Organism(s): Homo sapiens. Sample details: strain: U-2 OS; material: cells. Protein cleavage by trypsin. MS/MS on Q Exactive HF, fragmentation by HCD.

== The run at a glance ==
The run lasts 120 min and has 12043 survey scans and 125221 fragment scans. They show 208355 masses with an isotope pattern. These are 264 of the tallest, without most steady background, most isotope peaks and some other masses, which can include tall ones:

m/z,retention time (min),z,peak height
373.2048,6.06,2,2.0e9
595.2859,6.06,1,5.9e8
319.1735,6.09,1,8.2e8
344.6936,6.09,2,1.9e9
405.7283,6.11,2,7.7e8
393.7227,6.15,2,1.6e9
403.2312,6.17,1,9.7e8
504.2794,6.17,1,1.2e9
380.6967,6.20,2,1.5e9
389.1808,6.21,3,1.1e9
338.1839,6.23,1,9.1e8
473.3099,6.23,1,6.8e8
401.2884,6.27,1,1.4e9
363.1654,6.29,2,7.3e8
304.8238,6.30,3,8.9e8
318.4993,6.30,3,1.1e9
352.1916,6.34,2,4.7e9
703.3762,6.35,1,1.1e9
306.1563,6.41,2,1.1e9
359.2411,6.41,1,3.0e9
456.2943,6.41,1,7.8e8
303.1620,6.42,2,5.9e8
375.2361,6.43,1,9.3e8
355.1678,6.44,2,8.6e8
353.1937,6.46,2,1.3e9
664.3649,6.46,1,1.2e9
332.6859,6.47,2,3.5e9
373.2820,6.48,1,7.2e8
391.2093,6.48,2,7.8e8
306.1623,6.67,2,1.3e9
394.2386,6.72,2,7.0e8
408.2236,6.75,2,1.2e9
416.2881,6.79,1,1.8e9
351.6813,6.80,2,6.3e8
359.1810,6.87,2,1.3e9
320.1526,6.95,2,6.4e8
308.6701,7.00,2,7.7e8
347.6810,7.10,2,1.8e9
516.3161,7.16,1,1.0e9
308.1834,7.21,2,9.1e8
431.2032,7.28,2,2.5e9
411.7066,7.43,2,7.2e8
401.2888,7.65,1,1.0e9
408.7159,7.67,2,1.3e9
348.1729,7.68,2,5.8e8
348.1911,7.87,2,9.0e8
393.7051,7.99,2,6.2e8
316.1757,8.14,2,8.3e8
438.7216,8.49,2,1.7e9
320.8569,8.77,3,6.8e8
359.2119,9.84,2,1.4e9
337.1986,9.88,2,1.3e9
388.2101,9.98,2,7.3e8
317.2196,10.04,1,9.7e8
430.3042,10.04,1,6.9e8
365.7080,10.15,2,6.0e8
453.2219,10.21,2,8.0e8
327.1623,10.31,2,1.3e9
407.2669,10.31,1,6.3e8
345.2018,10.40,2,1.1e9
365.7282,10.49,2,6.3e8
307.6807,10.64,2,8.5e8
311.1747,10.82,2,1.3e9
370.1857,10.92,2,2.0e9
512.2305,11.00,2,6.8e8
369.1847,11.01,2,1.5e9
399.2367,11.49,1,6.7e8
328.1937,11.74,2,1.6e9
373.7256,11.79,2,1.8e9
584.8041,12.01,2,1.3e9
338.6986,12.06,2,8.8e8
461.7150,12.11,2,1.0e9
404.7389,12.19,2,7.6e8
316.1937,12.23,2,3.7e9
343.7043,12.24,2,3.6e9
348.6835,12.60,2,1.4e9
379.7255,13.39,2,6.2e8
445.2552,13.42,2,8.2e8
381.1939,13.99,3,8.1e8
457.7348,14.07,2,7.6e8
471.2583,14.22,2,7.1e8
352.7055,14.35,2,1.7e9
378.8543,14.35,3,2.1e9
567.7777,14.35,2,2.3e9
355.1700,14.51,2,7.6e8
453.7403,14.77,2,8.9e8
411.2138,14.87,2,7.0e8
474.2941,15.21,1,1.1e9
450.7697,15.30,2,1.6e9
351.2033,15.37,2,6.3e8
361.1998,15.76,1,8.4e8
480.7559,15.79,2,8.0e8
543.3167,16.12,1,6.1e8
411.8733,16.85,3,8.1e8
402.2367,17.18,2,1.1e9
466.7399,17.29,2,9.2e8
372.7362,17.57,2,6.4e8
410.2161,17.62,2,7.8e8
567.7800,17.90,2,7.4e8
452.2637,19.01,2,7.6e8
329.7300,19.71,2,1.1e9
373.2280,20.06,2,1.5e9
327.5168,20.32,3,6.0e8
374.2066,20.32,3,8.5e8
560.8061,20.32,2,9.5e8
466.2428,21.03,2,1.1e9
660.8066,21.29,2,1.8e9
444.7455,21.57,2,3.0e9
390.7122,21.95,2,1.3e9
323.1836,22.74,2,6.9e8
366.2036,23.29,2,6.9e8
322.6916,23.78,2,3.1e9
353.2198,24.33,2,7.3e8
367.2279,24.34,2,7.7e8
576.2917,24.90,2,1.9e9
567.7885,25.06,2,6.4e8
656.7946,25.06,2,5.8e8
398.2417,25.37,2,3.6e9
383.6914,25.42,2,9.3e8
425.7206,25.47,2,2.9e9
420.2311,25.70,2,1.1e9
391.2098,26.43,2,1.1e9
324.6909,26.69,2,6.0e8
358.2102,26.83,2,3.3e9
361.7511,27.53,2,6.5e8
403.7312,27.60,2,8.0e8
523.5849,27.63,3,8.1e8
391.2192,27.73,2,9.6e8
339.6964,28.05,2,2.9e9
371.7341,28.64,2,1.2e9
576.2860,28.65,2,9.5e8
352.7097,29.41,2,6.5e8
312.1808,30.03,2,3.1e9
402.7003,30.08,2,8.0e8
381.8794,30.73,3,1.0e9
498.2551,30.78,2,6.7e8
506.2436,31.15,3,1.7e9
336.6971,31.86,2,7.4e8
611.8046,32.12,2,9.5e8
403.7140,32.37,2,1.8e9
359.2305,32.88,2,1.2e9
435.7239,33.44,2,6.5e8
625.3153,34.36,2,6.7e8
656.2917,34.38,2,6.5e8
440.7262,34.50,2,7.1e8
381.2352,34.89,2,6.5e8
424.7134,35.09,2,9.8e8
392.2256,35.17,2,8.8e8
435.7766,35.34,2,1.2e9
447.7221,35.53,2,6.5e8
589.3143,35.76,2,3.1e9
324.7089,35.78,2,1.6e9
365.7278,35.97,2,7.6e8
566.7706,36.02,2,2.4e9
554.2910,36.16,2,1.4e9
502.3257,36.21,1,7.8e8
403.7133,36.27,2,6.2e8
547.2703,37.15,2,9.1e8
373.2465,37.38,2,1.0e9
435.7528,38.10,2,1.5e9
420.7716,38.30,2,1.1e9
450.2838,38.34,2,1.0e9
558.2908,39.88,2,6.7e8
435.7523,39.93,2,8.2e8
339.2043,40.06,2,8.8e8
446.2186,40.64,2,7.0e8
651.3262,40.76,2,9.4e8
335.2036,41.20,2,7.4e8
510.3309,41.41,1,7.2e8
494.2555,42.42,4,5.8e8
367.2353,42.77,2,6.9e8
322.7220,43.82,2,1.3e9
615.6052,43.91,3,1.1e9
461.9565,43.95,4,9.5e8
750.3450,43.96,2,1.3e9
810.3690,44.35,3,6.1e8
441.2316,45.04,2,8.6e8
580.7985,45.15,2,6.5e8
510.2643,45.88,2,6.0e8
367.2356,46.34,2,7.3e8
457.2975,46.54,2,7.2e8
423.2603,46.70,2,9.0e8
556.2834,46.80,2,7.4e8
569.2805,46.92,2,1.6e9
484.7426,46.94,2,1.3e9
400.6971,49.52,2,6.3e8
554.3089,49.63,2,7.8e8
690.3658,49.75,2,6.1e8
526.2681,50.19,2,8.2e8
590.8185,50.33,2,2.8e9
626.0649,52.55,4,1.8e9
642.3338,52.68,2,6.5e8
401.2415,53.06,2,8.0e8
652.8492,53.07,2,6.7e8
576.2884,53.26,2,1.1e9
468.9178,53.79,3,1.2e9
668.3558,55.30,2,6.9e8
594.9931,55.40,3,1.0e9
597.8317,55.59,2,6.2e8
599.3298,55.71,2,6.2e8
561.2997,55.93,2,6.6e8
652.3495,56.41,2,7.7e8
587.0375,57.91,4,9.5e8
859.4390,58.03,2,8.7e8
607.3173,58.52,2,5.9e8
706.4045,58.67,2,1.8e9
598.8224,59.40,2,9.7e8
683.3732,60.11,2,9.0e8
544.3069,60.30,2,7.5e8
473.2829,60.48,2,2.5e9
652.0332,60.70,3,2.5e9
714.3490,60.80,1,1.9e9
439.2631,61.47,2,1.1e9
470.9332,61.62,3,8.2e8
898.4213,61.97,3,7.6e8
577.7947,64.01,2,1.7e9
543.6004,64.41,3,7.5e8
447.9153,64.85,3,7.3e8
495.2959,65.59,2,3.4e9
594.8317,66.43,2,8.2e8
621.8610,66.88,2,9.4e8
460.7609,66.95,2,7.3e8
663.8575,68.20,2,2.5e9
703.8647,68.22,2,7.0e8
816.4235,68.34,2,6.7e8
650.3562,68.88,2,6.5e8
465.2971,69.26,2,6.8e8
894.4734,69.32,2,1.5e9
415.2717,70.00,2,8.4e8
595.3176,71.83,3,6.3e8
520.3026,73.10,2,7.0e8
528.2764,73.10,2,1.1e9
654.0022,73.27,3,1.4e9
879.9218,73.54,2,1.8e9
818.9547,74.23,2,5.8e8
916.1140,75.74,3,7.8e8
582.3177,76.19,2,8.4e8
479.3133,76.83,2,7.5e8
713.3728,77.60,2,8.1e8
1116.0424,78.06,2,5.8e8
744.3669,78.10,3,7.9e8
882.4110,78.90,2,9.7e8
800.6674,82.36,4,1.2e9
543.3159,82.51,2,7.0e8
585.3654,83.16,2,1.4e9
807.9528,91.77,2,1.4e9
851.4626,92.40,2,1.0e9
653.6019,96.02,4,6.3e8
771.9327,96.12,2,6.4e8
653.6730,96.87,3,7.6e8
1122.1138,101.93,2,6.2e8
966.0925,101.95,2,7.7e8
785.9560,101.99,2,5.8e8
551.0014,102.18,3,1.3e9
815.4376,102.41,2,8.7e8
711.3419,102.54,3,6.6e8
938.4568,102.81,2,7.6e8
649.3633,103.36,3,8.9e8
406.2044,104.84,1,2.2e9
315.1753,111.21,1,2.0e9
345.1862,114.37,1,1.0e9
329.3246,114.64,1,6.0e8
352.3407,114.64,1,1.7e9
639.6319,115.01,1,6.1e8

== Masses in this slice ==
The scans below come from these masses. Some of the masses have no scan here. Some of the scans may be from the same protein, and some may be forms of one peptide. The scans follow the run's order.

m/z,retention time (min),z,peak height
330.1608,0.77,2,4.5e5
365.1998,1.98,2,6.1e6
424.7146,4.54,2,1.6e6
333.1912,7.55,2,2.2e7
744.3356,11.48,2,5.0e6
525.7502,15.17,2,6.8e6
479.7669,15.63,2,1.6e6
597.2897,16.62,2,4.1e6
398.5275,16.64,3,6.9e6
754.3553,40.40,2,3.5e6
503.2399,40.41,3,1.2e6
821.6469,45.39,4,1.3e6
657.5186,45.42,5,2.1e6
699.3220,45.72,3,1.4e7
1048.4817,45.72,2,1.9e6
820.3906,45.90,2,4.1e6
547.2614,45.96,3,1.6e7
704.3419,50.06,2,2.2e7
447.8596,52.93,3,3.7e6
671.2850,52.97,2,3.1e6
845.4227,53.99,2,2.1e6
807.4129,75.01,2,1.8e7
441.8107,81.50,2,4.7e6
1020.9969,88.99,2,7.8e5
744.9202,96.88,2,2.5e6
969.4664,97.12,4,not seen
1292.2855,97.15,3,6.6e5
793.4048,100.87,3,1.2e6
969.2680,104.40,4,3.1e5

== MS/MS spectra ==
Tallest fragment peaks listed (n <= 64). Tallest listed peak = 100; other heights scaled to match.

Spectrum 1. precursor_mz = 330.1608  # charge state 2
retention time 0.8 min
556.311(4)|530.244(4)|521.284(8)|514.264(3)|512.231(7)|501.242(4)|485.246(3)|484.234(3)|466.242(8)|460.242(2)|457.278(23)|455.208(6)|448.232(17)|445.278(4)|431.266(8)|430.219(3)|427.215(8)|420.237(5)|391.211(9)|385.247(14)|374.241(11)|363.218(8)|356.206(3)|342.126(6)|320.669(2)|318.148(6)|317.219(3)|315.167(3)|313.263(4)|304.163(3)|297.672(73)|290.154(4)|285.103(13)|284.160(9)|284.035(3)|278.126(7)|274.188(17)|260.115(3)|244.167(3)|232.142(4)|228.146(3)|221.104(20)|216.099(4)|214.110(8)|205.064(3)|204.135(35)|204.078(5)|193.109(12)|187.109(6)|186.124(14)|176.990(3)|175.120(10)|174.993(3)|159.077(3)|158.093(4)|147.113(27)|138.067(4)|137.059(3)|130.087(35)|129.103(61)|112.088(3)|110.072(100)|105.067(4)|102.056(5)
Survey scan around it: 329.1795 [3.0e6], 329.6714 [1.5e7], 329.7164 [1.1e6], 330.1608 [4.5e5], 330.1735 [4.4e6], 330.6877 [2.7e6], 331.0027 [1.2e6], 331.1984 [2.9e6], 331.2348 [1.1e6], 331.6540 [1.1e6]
Annotation:
175.120,y1
232.142,y2
501.242,y5
216.099,b3
158.093,y1-NH3
112.088,imm(R-NH3)
159.077,b2
Peptide: GTGPDGR (confidence 85%)

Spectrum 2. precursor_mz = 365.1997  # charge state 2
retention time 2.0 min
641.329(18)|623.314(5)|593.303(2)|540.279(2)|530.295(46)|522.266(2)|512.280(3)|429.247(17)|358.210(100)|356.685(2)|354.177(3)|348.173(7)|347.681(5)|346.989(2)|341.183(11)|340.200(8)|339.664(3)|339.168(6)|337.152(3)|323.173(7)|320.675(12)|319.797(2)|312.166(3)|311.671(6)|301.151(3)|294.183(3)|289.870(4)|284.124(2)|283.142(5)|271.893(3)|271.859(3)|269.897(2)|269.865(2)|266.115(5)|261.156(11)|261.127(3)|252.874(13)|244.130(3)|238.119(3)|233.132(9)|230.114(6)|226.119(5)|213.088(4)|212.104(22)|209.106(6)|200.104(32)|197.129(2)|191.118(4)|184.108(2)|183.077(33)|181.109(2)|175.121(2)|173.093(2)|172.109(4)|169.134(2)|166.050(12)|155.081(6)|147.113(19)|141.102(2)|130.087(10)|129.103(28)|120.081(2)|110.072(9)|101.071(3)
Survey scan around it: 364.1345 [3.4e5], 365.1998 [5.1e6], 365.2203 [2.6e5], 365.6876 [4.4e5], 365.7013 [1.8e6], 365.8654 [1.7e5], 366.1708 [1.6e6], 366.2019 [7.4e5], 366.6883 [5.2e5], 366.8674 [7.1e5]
Annotation:
358.210,y3
530.295,y5
183.077,b2-NH3
200.104,b2
129.103,y1-H2O
212.104,internal-PN
147.113,y1
641.329,y6-NH3
429.247,y4
320.675,y6-H2O++
341.183,y3-NH3
261.156,y2
130.087,y1-NH3
340.200,y3-H2O
155.081,internal-TA-H2O
230.114,internal-QT
283.142,b3-H2O
172.109,a2
244.130,y2-NH3
301.151,b3
101.071,imm(Q)
354.177,b4-H2O
512.280,y5-H2O
173.093,internal-TA
184.108,internal-PN-CO
284.124,b3-NH3
356.685,parent-NH3++
Peptide: AQTAPNK (confidence 99%)

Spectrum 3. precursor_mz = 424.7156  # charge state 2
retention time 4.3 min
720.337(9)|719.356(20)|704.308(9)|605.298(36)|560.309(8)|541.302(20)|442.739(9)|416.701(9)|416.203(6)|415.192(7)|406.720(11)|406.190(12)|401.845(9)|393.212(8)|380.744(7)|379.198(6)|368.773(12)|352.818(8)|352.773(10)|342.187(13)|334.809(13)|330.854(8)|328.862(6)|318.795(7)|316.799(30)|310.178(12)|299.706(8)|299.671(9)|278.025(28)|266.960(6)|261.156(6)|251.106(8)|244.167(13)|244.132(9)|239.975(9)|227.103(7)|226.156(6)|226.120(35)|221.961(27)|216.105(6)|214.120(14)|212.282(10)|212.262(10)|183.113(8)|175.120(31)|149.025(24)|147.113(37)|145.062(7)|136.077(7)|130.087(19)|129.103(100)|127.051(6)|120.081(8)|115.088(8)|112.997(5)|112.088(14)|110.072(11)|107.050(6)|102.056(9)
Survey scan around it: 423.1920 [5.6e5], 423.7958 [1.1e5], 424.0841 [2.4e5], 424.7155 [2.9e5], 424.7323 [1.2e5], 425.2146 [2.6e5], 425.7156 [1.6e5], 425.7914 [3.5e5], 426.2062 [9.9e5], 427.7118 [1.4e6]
Annotation:
129.103,y1-H2O
147.113,y1
605.298,y5
226.120,b2-H2O
541.302,y5-CH4SO
130.087,y1-NH3
720.337,y6
244.132,b2
393.212,y3
227.103,b2-NH3
416.203,parent-NH3++
Peptide: KDPDM[Oxidation]VK (confidence 95%)

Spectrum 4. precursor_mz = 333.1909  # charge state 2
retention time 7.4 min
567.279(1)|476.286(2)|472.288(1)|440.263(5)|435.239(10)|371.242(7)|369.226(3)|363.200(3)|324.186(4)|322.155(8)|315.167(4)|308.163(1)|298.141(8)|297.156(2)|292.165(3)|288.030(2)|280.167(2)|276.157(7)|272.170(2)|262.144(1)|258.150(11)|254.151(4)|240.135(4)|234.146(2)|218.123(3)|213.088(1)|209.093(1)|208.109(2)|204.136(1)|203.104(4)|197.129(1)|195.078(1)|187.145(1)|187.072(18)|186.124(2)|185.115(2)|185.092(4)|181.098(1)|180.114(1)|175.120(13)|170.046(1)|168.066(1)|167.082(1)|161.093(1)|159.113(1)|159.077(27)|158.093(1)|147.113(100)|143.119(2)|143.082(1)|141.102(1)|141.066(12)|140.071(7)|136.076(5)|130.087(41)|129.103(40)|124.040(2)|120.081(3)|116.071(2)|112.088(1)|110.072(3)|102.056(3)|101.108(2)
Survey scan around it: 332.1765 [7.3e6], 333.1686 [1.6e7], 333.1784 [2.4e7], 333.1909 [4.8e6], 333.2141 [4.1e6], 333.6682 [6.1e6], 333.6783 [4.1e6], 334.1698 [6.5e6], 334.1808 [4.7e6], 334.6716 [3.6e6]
Annotation:
175.120,y1
440.263,y4
324.186,parent-H2O++
369.226,y3
208.109,b3-H2O
297.156,b4
272.170,y2
158.093,y1-NH3
141.102,a2
112.088,imm(R-NH3)
Peptide: APGAPPR (confidence 65%) or PGAAPPR (confidence 15%) or PAGAPPR (confidence 10%)

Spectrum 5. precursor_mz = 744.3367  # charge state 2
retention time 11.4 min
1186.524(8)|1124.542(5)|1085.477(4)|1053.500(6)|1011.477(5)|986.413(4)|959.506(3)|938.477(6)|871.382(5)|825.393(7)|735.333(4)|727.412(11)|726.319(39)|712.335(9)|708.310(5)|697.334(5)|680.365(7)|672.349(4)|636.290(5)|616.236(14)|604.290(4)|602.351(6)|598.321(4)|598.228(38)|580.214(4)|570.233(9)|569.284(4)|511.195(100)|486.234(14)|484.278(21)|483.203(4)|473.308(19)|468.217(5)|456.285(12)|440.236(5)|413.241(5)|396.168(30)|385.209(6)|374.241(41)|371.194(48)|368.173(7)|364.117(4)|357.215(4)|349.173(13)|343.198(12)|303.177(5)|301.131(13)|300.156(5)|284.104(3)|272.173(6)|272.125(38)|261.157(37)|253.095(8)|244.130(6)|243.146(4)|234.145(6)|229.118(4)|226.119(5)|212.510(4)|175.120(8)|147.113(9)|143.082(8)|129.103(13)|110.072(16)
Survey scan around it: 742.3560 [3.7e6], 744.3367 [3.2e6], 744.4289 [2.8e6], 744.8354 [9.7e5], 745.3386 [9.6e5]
Annotation:
110.072,imm(H)
712.335,parent-CH4SO++
175.120,y1
825.393,y6
1053.500,y8
938.477,y7
697.334,y5
440.236,y3
1124.542,y9
636.290,y10++
303.177,y2
569.284,y4
604.290,y10-CH4SO++
364.117,b3
Peptide: SEM[Oxidation]ADLQQEHQR (confidence 90%)

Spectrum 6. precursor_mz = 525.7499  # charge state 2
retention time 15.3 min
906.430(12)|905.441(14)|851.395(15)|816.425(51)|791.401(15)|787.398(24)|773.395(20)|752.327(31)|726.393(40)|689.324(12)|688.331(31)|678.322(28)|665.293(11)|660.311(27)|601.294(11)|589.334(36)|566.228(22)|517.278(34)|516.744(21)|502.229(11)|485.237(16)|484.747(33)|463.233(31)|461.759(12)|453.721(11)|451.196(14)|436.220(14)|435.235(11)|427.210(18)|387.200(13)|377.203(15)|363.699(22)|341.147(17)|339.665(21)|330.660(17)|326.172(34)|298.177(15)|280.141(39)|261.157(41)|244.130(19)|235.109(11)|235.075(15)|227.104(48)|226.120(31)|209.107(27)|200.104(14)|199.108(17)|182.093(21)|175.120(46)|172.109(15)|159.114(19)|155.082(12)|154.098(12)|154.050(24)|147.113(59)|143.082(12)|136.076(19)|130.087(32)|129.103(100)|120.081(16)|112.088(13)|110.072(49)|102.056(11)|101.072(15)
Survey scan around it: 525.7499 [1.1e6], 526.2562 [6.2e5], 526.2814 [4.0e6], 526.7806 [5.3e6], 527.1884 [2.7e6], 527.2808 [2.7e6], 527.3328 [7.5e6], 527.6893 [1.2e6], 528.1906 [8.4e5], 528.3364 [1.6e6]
Annotation:
175.120,y1
752.327,y6
688.331,y6-CH4SO
787.398,y7-CH4SO
566.228,y4
182.093,b2-H2O
516.744,parent-H2O++
101.072,a1
172.109,a2
851.395,y7
451.196,y3
200.104,b2
387.200,y3-CH4SO
112.088,imm(R-NH3)
601.294,y5-CH4SO
102.056,imm(E)
665.293,y5
502.229,y4-CH4SO
Peptide: QAVSVDEM[Oxidation]R (confidence 90%)

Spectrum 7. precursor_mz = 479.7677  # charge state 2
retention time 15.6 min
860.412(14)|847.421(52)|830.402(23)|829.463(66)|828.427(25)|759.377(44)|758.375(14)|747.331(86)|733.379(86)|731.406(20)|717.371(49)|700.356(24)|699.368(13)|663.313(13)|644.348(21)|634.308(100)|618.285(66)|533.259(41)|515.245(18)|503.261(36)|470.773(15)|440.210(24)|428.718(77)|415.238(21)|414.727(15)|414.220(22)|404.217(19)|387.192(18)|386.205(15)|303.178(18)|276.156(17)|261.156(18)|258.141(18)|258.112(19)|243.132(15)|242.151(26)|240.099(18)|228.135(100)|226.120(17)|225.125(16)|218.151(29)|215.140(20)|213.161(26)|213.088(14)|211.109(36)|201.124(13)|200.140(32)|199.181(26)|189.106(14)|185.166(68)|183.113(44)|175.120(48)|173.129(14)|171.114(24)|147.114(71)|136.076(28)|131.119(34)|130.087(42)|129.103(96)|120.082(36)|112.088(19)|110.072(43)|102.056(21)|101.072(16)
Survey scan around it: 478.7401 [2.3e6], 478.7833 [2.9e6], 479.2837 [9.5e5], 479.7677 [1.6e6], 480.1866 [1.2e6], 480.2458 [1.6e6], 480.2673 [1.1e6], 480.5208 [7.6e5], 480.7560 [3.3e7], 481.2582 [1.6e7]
Annotation:
129.103,y1-H2O
147.114,y1
717.371,y6
130.087,y1-NH3
200.140,y2-H2O
218.151,y2
242.151,b2
700.356,y6-NH3
414.220,y7-H2O++
102.056,imm(E)
225.125,b2-NH3
101.072,imm(Q)
201.124,y2-NH3
699.368,y6-H2O
Peptide: IQQEIEAK (confidence 90%)
Probable second peptide in the scan: LNVTEQEK/2 at m/z 480.76, with b2 228.135, y2 276.156, y3 404.217, y4 533.259, y5 634.308, y7 847.421

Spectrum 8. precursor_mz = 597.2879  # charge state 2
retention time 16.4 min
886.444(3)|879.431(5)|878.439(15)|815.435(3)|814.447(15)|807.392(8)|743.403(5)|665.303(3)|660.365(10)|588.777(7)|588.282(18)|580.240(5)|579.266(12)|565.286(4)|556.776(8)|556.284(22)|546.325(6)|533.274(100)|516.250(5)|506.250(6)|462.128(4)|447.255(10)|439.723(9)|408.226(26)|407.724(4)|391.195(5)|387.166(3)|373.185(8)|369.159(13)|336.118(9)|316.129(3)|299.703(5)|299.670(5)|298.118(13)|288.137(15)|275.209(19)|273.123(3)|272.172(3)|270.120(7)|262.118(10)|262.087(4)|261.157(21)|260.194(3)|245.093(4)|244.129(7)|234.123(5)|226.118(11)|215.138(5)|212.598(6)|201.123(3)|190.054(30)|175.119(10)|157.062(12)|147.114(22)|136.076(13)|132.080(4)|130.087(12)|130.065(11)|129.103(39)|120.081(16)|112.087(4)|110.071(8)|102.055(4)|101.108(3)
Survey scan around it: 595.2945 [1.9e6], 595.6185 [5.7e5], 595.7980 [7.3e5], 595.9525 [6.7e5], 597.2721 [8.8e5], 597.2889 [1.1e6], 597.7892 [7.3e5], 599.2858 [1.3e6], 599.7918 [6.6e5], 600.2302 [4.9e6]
Annotation:
129.103,y1-H2O
147.114,y1
275.209,y2
588.282,parent-H2O++
288.137,a2
878.439,y8
298.118,b2-H2O
369.159,b3-H2O
130.087,y1-NH3
447.255,y4
660.365,y6
439.723,y8++
588.777,parent-NH3++
546.325,y5
743.403,y7-CH4SO
407.724,y8-CH4SO++
565.286,parent-CH4SO++
102.055,a1
387.166,b3
101.108,imm(K)
316.129,b2
Peptide: EWAM[Oxidation]NVGDKK (confidence 99%)

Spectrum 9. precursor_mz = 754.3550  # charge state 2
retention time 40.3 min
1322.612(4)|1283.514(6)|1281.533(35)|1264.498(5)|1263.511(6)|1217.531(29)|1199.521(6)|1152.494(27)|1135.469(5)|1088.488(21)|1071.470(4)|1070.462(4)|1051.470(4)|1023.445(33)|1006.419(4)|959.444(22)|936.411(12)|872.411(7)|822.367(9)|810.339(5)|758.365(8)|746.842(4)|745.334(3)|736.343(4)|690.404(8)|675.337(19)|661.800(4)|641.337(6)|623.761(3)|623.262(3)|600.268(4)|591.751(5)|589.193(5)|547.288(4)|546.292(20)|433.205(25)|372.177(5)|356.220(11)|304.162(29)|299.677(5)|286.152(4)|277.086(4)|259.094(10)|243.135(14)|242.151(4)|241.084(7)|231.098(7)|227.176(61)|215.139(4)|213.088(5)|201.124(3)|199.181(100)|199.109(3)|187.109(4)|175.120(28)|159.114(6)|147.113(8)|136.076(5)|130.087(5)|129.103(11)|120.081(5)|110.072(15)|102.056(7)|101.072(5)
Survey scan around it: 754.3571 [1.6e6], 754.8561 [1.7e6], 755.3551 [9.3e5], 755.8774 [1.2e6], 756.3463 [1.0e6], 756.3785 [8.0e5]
Annotation:
199.181,a2
227.176,b2
1281.533,y10
1023.445,y8
304.162,y2
1217.531,y10-CH4SO
175.120,y1
1152.494,y9
433.205,y3
959.444,y8-CH4SO
1088.488,y9-CH4SO
546.292,y4
675.337,y5
243.135,internal-LE
936.411,y7
356.220,b3
259.094,internal-EE
822.367,y6
872.411,y7-CH4SO
231.098,internal-EE-CO
241.084,internal-EE-H2O
102.056,imm(E)
1263.511,y10-H2O
1135.469,y9-NH3
372.177,internal-LEE
1264.498,y10-NH3
215.139,internal-LE-CO
1006.419,y8-NH3
277.086,internal-M[Oxidation]E
286.152,y2-H2O
Peptide: LLEESNM[Oxidation]ELEER (confidence 99%)

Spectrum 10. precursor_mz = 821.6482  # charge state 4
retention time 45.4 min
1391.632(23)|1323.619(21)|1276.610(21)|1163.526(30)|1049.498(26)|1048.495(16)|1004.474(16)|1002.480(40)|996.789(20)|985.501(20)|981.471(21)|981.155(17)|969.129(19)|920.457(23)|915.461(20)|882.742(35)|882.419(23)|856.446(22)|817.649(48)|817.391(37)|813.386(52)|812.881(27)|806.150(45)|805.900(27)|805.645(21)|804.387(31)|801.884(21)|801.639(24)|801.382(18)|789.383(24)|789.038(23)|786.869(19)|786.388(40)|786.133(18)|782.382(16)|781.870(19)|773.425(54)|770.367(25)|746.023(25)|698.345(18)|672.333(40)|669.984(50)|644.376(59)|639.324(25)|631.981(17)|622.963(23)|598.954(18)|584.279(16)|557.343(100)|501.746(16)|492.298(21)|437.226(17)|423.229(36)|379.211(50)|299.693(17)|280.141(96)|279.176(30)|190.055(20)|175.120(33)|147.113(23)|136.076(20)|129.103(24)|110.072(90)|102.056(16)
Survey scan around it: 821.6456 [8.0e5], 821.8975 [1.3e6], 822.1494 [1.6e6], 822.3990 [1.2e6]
Annotation:
557.343,y5
280.141,b3
110.072,imm(H)
644.376,y6
773.425,y7
379.211,b4
669.984,b18+++
817.649,parent-NH3++++ 13C
806.150,parent-CH4SO++++ 13C2
1002.480,b9
786.388,y27++++ 13C
817.391,parent-NH3++++
175.120,y1
804.387,y21+++
279.176,y5++
1163.526,y10
805.900,parent-CH4SO++++ 13C
1049.498,y9
639.324,b6
882.419,y23+++
1391.632,y12
920.457,y8
492.298,b5
1276.610,y11
805.645,parent-CH4SO++++
985.501,y9-CH4SO
969.129,y25+++
786.133,y27++++
437.226,b8++
501.746,b9++
102.056,imm(E)
1004.474,b18++
Peptide: AAHVLM[Oxidation]PHESTVEHTHVDINEM[Oxidation]ESPLATR (confidence 99%)

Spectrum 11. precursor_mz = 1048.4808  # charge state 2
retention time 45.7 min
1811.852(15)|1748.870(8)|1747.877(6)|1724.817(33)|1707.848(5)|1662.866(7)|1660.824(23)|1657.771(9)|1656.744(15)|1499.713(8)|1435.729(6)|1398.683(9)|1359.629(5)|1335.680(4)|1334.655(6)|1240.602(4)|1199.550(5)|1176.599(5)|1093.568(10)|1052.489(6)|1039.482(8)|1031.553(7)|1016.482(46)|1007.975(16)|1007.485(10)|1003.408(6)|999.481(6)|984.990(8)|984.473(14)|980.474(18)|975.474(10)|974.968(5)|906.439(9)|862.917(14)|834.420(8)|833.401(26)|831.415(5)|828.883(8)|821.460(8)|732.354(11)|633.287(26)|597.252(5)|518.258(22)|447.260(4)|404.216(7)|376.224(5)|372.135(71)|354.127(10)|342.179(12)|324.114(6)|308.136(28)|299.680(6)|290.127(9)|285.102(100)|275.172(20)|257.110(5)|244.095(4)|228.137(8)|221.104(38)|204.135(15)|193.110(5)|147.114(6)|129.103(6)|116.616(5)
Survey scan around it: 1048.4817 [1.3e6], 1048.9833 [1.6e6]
Annotation:
285.102,b2
372.135,b3
1016.482,parent-CH4SO++
221.104,b2-CH4SO
1724.817,y16
308.136,b3-CH4SO
633.287,y6
833.401,y8
1660.824,y16-CH4SO
518.258,y5
275.172,y3
980.474,y9
204.135,y2
1811.852,y17
862.917,y16++
732.354,y7
354.127,b3-H2O
1093.568,y10
975.474,y18++ 13C
1398.683,y13
906.439,y17++
1039.482,parent-H2O++
1499.713,y14
404.216,y4
1052.489,b10-CH4SO
129.103,y1-H2O
1003.408,b9
147.114,y1
974.968,y18++
1199.550,b11-CH4SO
257.110,a2
597.252,b5
1176.599,y11-CH4SO
1240.602,y11
244.095,internal-NE
Peptide: M[Oxidation]HSPQTSAM[Oxidation]LFTVDNEAGK (confidence 99%)

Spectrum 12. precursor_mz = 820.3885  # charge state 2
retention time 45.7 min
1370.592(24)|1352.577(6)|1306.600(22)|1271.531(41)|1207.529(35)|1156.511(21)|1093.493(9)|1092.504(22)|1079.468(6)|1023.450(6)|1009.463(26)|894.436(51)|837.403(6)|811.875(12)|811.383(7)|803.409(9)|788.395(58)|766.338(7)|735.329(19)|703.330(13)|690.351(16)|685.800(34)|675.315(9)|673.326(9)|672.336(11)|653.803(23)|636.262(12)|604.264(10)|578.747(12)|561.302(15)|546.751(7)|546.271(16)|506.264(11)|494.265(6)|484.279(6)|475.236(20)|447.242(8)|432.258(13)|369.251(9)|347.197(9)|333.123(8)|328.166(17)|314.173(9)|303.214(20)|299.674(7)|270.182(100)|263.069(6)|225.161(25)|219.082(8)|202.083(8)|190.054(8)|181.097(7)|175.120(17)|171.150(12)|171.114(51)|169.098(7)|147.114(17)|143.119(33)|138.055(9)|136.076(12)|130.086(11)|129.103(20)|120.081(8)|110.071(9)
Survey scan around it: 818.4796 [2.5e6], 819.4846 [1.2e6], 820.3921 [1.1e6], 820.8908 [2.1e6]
Annotation:
270.182,b3
171.114,b2
894.436,y7
1271.531,y10
1207.529,y10-CH4SO
685.800,y11++
143.119,a2
1009.463,y8
1370.592,y11
653.803,y11-CH4SO++
1306.600,y11-CH4SO
1092.504,y9-CH4SO
1156.511,y9
129.103,y1-H2O
303.214,y2
735.329,y12++
147.114,y1
690.351,y5
561.302,y4
432.258,y3
811.875,parent-NH3++
636.262,y10++
578.747,y9++
130.086,y1-NH3
672.336,y5-H2O
604.264,y10-CH4SO++
369.251,b4
314.173,internal-VVD
673.326,y5-NH3
120.081,imm(F)
546.751,y9-CH4SO++
811.383,parent-H2O++
1352.577,y11-H2O
1079.468,b10
484.279,b5
837.403,y6
263.069,internal-DM[Oxidation]
Peptide: GLVVDM[Oxidation]DGFEEERK (confidence 99%)

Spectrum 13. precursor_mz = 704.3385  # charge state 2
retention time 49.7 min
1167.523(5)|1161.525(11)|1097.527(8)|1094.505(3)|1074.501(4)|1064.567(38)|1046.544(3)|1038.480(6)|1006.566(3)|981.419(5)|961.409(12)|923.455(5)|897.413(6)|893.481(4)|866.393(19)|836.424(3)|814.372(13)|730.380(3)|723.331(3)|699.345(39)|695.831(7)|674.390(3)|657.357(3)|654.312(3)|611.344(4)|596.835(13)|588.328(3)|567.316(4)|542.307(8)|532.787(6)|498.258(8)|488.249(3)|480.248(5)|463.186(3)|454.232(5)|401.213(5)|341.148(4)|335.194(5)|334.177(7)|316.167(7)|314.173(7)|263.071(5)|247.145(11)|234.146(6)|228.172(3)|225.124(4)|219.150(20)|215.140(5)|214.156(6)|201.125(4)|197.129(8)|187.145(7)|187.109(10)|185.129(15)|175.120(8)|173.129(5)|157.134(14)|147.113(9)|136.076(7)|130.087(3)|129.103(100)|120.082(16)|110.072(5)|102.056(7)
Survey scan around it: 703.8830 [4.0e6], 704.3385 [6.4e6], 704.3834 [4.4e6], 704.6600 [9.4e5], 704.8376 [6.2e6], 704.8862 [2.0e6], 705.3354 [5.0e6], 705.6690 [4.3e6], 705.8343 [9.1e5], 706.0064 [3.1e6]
Annotation: none
Peptide: none found

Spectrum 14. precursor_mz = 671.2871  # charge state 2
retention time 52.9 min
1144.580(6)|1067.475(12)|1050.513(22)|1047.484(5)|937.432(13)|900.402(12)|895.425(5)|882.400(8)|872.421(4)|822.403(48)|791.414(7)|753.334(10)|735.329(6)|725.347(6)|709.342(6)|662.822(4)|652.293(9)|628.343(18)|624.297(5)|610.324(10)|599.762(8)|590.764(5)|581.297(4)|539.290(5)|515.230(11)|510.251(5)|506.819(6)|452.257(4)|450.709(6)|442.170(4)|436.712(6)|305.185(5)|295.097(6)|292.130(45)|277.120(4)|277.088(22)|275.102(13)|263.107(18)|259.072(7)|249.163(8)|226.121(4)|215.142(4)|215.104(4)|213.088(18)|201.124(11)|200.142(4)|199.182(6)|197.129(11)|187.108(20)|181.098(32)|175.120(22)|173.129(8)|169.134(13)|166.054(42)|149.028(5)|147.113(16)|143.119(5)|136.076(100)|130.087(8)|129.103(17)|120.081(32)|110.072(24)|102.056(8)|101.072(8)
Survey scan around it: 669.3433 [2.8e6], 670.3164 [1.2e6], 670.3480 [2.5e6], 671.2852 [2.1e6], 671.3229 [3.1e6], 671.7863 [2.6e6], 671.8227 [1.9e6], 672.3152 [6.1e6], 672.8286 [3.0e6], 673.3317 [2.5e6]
Annotation:
136.076,imm(Y)
166.054,y1
120.081,imm(F)
110.072,imm(H)
277.088,y2-H2O
187.108,a2
900.402,b7
515.230,b4
753.334,b6
652.293,b5
882.400,b7-H2O
102.056,imm(E)
725.347,a6
295.097,y2
735.329,b6-H2O
450.709,b7++
624.297,a5
1047.484,b8
215.104,b2
442.170,y3
Peptide: DVYHHTFFEM[Oxidation] (confidence 99%)

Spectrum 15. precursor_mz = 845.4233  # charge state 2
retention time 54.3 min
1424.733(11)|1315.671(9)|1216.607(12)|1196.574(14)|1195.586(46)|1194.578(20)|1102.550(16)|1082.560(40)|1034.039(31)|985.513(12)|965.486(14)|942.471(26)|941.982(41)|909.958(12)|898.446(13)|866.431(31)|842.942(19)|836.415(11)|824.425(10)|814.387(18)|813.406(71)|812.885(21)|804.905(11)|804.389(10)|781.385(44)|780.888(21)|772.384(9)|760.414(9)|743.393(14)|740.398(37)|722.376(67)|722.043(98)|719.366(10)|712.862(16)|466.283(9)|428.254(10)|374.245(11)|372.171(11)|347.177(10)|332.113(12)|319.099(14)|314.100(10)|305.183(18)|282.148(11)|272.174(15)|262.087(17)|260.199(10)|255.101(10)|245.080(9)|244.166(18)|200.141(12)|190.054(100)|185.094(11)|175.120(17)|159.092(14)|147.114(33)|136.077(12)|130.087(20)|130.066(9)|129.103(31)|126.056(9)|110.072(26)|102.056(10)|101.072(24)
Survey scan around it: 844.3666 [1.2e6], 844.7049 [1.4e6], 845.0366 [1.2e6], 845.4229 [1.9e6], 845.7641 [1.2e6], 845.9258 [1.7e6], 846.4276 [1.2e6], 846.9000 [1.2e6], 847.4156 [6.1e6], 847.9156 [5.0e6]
Annotation:
147.114,y1
866.431,y7
129.103,y1-H2O
110.072,imm(H)
130.087,y1-NH3
262.087,b3
1102.550,y9
743.393,y13++
1216.607,y10
374.245,y3
836.415,parent-H2O++
719.366,y6
102.056,imm(E)
260.199,y2
1315.671,y11
760.414,b8-CH4SO
Peptide: GM[Oxidation]GLVNHVFTEDNLK (confidence 99%)

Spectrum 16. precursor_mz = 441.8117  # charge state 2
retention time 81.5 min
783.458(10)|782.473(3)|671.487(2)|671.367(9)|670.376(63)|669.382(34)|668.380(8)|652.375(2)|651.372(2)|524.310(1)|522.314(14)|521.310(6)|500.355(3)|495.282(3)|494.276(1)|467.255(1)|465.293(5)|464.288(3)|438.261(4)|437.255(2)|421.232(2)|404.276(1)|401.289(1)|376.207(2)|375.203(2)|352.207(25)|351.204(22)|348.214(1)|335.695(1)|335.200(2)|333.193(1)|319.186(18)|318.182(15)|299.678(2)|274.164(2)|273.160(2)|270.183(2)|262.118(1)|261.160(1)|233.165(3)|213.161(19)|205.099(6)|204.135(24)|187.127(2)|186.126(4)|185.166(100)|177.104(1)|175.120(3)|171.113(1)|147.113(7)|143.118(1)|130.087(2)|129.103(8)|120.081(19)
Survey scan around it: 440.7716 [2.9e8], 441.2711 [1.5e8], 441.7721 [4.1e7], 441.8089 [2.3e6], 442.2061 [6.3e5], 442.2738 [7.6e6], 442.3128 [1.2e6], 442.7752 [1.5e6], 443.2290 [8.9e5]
Annotation:
185.166,a2
213.161,b2
175.120,y1
500.355,y4
270.183,b3
401.289,y3
Peptide: VLGLVLLR (confidence 50%)

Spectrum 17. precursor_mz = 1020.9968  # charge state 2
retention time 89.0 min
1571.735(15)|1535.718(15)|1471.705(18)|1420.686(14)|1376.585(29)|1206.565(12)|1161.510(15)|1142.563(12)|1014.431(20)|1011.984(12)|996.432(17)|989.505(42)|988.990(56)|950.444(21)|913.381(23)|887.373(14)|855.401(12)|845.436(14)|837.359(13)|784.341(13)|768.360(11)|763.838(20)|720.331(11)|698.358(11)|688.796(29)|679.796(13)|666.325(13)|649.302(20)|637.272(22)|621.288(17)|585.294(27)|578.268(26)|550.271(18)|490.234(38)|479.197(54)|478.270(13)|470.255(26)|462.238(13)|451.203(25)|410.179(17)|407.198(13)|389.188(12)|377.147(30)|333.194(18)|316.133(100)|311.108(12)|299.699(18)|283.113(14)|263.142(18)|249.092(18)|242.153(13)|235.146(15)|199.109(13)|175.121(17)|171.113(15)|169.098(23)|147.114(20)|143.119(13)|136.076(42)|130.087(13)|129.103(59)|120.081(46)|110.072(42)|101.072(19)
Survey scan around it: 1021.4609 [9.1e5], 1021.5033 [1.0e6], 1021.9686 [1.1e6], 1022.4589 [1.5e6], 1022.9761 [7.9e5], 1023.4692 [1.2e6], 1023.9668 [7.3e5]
Annotation:
129.103,y1-H2O
988.990,parent-CH4SO++
120.081,imm(F)
110.072,imm(H)
136.076,imm(Y)
470.255,y3
950.444,b8
147.114,y1
333.194,y2
621.288,b5
1535.718,y12
1571.735,b13
845.436,y6
1420.686,y11
407.198,b3
130.087,y1-NH3
1011.984,parent-H2O++
389.188,b3-H2O
1206.565,y9
1142.563,y9-CH4SO
720.331,b12-NH3++
698.358,y5
768.360,y12++
Peptide: KYDVDTLDM[Oxidation]VFLDHWK (confidence 99%)

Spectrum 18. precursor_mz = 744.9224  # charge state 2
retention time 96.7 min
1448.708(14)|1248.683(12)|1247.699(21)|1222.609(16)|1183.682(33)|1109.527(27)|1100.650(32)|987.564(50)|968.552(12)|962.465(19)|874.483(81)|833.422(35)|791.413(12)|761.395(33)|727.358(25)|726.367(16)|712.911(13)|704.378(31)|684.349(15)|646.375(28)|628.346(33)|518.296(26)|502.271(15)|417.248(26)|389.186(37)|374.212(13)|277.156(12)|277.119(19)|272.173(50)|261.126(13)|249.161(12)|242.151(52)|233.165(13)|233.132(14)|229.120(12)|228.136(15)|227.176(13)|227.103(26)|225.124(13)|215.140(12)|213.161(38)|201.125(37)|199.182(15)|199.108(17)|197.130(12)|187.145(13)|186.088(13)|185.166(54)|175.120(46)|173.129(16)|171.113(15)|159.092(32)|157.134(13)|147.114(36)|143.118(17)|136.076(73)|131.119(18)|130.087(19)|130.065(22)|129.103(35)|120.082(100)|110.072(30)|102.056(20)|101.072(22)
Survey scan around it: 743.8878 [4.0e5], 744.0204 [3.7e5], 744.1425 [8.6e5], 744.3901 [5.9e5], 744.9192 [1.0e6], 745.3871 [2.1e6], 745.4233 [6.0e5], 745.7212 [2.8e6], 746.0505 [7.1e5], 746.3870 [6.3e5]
Annotation:
120.082,imm(F)
874.483,y7
242.151,b2
987.564,y8
272.173,y2
175.120,y1
389.186,b3
761.395,y6
1183.682,y10-CH4SO
1100.650,y9
646.375,y5
101.072,imm(Q)
1247.699,y10
502.271,b4
225.124,b2-NH3
374.212,internal-M[Oxidation]LI
Peptide: LQM[Oxidation]LIIDNFIPR (confidence 99%)
Probable second peptide in the scan: IVASTLSNPELFEEWTGNVK/3 at m/z 745.39, with y1 147.114, b2 213.161, y4 417.248, y5 518.296, y6 704.378, y7 833.422, y8 962.465, y9 1109.527, y10 1222.609, y12 1448.708

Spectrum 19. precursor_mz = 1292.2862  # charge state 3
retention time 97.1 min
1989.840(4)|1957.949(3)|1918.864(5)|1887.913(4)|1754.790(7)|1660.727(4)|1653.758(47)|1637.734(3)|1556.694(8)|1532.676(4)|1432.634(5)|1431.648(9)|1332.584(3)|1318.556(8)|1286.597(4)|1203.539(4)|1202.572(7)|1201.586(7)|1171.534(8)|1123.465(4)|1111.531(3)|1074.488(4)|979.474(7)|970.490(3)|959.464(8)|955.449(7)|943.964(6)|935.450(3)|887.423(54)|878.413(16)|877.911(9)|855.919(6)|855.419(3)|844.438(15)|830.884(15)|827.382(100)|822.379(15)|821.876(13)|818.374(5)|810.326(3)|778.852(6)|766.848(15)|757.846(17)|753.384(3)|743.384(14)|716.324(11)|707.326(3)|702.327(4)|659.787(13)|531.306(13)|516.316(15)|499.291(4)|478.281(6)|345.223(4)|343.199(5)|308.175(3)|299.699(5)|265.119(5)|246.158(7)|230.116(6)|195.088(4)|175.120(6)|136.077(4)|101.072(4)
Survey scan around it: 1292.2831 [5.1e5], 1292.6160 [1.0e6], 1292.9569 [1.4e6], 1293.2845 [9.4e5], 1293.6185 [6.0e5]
Annotation:
827.382,y14++
887.423,b17++
1653.758,y14
757.846,b15-H2O++
878.413,b17-H2O++
766.848,b15++
830.884,b16++
822.379,b16-NH3++
844.438,y7
743.384,y6
659.787,b13++
821.876,b16-H2O++
531.306,y4
716.324,b14++
877.911,y15++
1431.648,b14
959.464,y8
1171.534,b12
1318.556,b13
1556.694,y13
979.474,b19++
246.158,y2
1754.790,y15
955.449,b10
175.120,y1
943.964,b18++
230.116,internal-TQ
478.281,b5
778.852,y13++
818.374,y14-H2O++
343.199,internal-ITQ
265.119,internal-YT
136.077,imm(Y)
1286.597,parent-NH3+++
101.072,imm(Q)
1074.488,y9
345.223,y3
1660.727,b16
195.088,b2
1532.676,b15
308.175,b3
935.450,b18-NH3++
1111.531,b21++
707.326,b14-H2O++
753.384,b8
970.490,b19-H2O++
1957.949,b19
Peptide: HGIGLSTSSDSEM[Oxidation]ITQLLAYTPPQEQDDTPDWVAR (confidence 98%)

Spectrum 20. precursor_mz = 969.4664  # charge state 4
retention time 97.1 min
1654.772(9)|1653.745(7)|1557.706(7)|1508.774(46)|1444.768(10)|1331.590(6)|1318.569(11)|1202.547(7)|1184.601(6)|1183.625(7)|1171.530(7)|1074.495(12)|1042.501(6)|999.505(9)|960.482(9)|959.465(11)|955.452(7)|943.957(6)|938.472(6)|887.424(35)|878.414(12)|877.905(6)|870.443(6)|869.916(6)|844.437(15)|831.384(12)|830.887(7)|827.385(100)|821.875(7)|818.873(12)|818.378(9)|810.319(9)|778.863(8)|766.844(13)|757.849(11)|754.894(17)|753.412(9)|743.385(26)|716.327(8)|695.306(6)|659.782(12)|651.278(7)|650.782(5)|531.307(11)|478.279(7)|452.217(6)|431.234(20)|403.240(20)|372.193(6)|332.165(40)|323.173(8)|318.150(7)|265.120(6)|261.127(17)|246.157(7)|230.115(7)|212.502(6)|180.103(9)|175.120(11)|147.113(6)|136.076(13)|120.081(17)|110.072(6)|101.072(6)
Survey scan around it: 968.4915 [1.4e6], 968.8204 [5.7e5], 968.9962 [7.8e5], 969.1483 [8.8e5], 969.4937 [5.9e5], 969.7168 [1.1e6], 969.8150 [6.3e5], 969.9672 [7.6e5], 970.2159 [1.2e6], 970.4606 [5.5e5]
The same neutral mass as scan 19, in a different charge state and at about the same time. Recurring here: that scan's y6, y7, y8, y9, y13++, y14, y14++ and y15++.
Annotation:
827.385,y14++
887.424,b17++
743.385,y6
261.127,internal-M[Oxidation]I
844.437,y7
136.076,imm(Y)
766.844,b15++
878.414,b17-H2O++
659.782,b13++
1074.495,y9
818.873,y14-NH3++
831.384,b16++ 13C
1318.569,b13
175.120,y1
959.465,y8
531.307,y4
757.849,b15-H2O++
818.378,y14-H2O++
323.173,internal-PPQ
716.327,b14++
778.863,y13++
230.115,internal-TQ
1202.547,y10
1653.745,y14
1171.530,b12
246.157,y2
830.887,b16++
821.875,b16-H2O++
1557.706,b29-H2O++
651.278,b13-H2O++ 13C
478.279,b5
955.452,b10
452.217,internal-PPQE
943.957,b18++
265.120,internal-YT
695.306,internal-PPQEQD
372.193,y6++
877.905,y15++
110.072,imm(H)
101.072,imm(Q)
1042.501,b11
1331.590,y11
650.782,b13-H2O++
Peptide: HGIGLSTSSDSEM[Oxidation]ITQLLAYTPPQEQDDTPDWVAR (confidence 99%)

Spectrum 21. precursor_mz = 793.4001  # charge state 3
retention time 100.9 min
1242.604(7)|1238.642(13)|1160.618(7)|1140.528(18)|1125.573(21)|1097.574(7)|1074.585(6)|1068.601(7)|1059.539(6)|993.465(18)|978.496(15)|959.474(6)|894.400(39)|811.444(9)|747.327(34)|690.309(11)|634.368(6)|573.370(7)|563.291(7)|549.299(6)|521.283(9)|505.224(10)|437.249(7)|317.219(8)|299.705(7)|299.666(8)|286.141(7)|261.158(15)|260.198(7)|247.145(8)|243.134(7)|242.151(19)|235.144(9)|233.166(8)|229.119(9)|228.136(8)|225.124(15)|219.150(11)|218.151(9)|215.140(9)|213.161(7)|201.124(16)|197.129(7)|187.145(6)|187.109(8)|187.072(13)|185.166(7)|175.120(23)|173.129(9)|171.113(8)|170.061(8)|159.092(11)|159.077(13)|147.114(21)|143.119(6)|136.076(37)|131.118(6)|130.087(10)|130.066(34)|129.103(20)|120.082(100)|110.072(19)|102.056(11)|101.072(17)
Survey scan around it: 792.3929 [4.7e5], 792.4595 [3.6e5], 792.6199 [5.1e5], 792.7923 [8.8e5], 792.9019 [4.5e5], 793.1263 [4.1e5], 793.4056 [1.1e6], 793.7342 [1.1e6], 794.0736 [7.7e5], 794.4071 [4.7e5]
Annotation:
120.082,imm(F)
894.400,y8
747.327,y7
1125.573,b11
147.114,y1
129.103,y1-H2O
110.072,imm(H)
993.465,y9
1140.528,y10
101.072,imm(Q)
201.124,internal-LS
261.158,y2
978.496,b10
187.072,internal-EG
159.077,internal-SA
1238.642,b12
219.150,internal-FV-CO
690.309,y6
102.056,imm(E)
505.224,y4
130.087,y1-NH3
173.129,internal-LS-CO
521.283,b5
228.136,b2
247.145,internal-FV
213.161,internal-VL
185.166,internal-VL-CO
1097.574,a11
563.291,b11++
1059.539,b20++
634.368,b6
Peptide: INHGVLSAEGFLFVFGGQDENK (confidence 99%)

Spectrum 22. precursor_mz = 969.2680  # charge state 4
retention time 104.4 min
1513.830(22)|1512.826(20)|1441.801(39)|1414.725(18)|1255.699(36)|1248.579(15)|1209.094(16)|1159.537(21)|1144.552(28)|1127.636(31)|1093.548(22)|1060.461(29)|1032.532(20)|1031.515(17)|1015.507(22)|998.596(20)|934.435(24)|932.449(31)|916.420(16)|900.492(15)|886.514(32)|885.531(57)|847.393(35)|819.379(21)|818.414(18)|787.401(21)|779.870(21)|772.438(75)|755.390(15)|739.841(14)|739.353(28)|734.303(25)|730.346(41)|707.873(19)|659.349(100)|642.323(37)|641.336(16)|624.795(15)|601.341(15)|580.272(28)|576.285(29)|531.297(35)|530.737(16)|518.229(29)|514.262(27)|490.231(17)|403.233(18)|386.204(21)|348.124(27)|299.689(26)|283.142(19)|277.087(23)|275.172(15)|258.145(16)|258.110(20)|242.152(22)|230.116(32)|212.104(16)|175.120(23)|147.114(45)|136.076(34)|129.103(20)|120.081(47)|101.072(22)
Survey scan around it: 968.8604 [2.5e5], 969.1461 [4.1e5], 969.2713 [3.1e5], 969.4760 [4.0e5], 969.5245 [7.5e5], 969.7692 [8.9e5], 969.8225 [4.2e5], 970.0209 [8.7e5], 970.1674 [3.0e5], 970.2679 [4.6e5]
Annotation:
659.349,y5
772.438,y6
885.531,y7
147.114,y1
1441.801,y12
642.323,y5-NH3
1255.699,y10
531.297,y4
847.393,b8
230.116,internal-QT
1127.636,y9
518.229,b5
1060.461,b11-H2O
514.262,y4-NH3
348.124,b3
734.303,b7
934.435,b9
277.087,b2
101.072,imm(Q)
242.152,internal-QL
1513.830,y13 13C
386.204,y3-NH3
1159.537,b12-H2O
998.596,y8
258.110,internal-QE
1512.826,y13
129.103,y1-H2O
403.233,y3
490.231,a5
258.145,y2-NH3
916.420,b9-H2O
212.104,internal-QT-H2O
275.172,y2
755.390,y6-NH3
1248.579,b13
Peptide: M[Oxidation]EAGLSELSGSVAQTVTQLQTTLASVQELLIQQQQK (confidence 99%)

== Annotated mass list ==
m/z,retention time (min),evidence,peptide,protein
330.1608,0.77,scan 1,GTGPDGR,DLAT
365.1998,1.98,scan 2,AQTAPNK,AARS1
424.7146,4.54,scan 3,KDPDM[Oxidation]VK,AARS1
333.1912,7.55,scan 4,APGAPPR (uncertain),"NHERF2 (or a close relative), if the peptide is right"
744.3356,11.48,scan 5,SEM[Oxidation]ADLQQEHQR,KIF3A
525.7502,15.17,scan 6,QAVSVDEM[Oxidation]R,KIF3A
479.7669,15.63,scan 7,IQQEIEAK,STARD13
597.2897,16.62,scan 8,EWAM[Oxidation]NVGDKK,COMT
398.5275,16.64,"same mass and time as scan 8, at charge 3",EWAM[Oxidation]NVGDKK,COMT
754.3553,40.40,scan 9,LLEESNM[Oxidation]ELEER,KIF3A
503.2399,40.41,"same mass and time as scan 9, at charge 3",LLEESNM[Oxidation]ELEER,KIF3A
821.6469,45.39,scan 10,AAHVLM[Oxidation]PHESTVEHTHVDINEM[Oxidation]ESPLATR,NT5C2
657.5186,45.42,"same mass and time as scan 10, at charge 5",AAHVLM[Oxidation]PHESTVEHTHVDINEM[Oxidation]ESPLATR,NT5C2
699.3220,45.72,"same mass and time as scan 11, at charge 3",M[Oxidation]HSPQTSAM[Oxidation]LFTVDNEAGK,AARS1
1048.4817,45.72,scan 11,M[Oxidation]HSPQTSAM[Oxidation]LFTVDNEAGK,AARS1
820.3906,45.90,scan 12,GLVVDM[Oxidation]DGFEEERK,AARS1
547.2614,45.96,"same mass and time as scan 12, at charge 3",GLVVDM[Oxidation]DGFEEERK,AARS1
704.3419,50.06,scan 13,no label,-
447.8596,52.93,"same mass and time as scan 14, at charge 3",DVYHHTFFEM[Oxidation],AARS1
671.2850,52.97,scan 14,DVYHHTFFEM[Oxidation],AARS1
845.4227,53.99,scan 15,GM[Oxidation]GLVNHVFTEDNLK,PPAT
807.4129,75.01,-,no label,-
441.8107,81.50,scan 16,VLGLVLLR (uncertain),"SNRPB (or a close relative), if the peptide is right"
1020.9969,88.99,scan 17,KYDVDTLDM[Oxidation]VFLDHWK,COMT
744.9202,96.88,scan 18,LQM[Oxidation]LIIDNFIPR,KIF3A
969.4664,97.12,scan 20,HGIGLSTSSDSEM[Oxidation]ITQLLAYTPPQEQDDTPDWVAR,PPAT
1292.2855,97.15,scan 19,HGIGLSTSSDSEM[Oxidation]ITQLLAYTPPQEQDDTPDWVAR,PPAT
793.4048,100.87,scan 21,INHGVLSAEGFLFVFGGQDENK,GAN
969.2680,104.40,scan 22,M[Oxidation]EAGLSELSGSVAQTVTQLQTTLASVQELLIQQQQK,PEX14

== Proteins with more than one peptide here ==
- Scans 2, 3, 11, 12 and 14: 5 peptides of Alanine--tRNA ligase, cytoplasmic (AARS1, P49588). These scans cover residues 91-100, 366-372, 433-446, 783-789 and 880-898 of its 968 residues.
- Scans 5, 6, 9 and 18: 4 peptides of Kinesin-like protein KIF3A (KIF3A, Q9Y496). These scans cover residues 35-43, 496-507, 558-569 and 587-598 of its 699 residues.
- Scans 8 and 17: 2 peptides of Catechol O-methyltransferase (COMT, P21964). These scans cover residues 87-96 and 179-194 of its 271 residues.
- Scans 15, 19 and 20: 2 peptides of Amidophosphoribosyltransferase (PPAT, Q06203). These scans cover residues 66-80 and 138-172 of its 517 residues.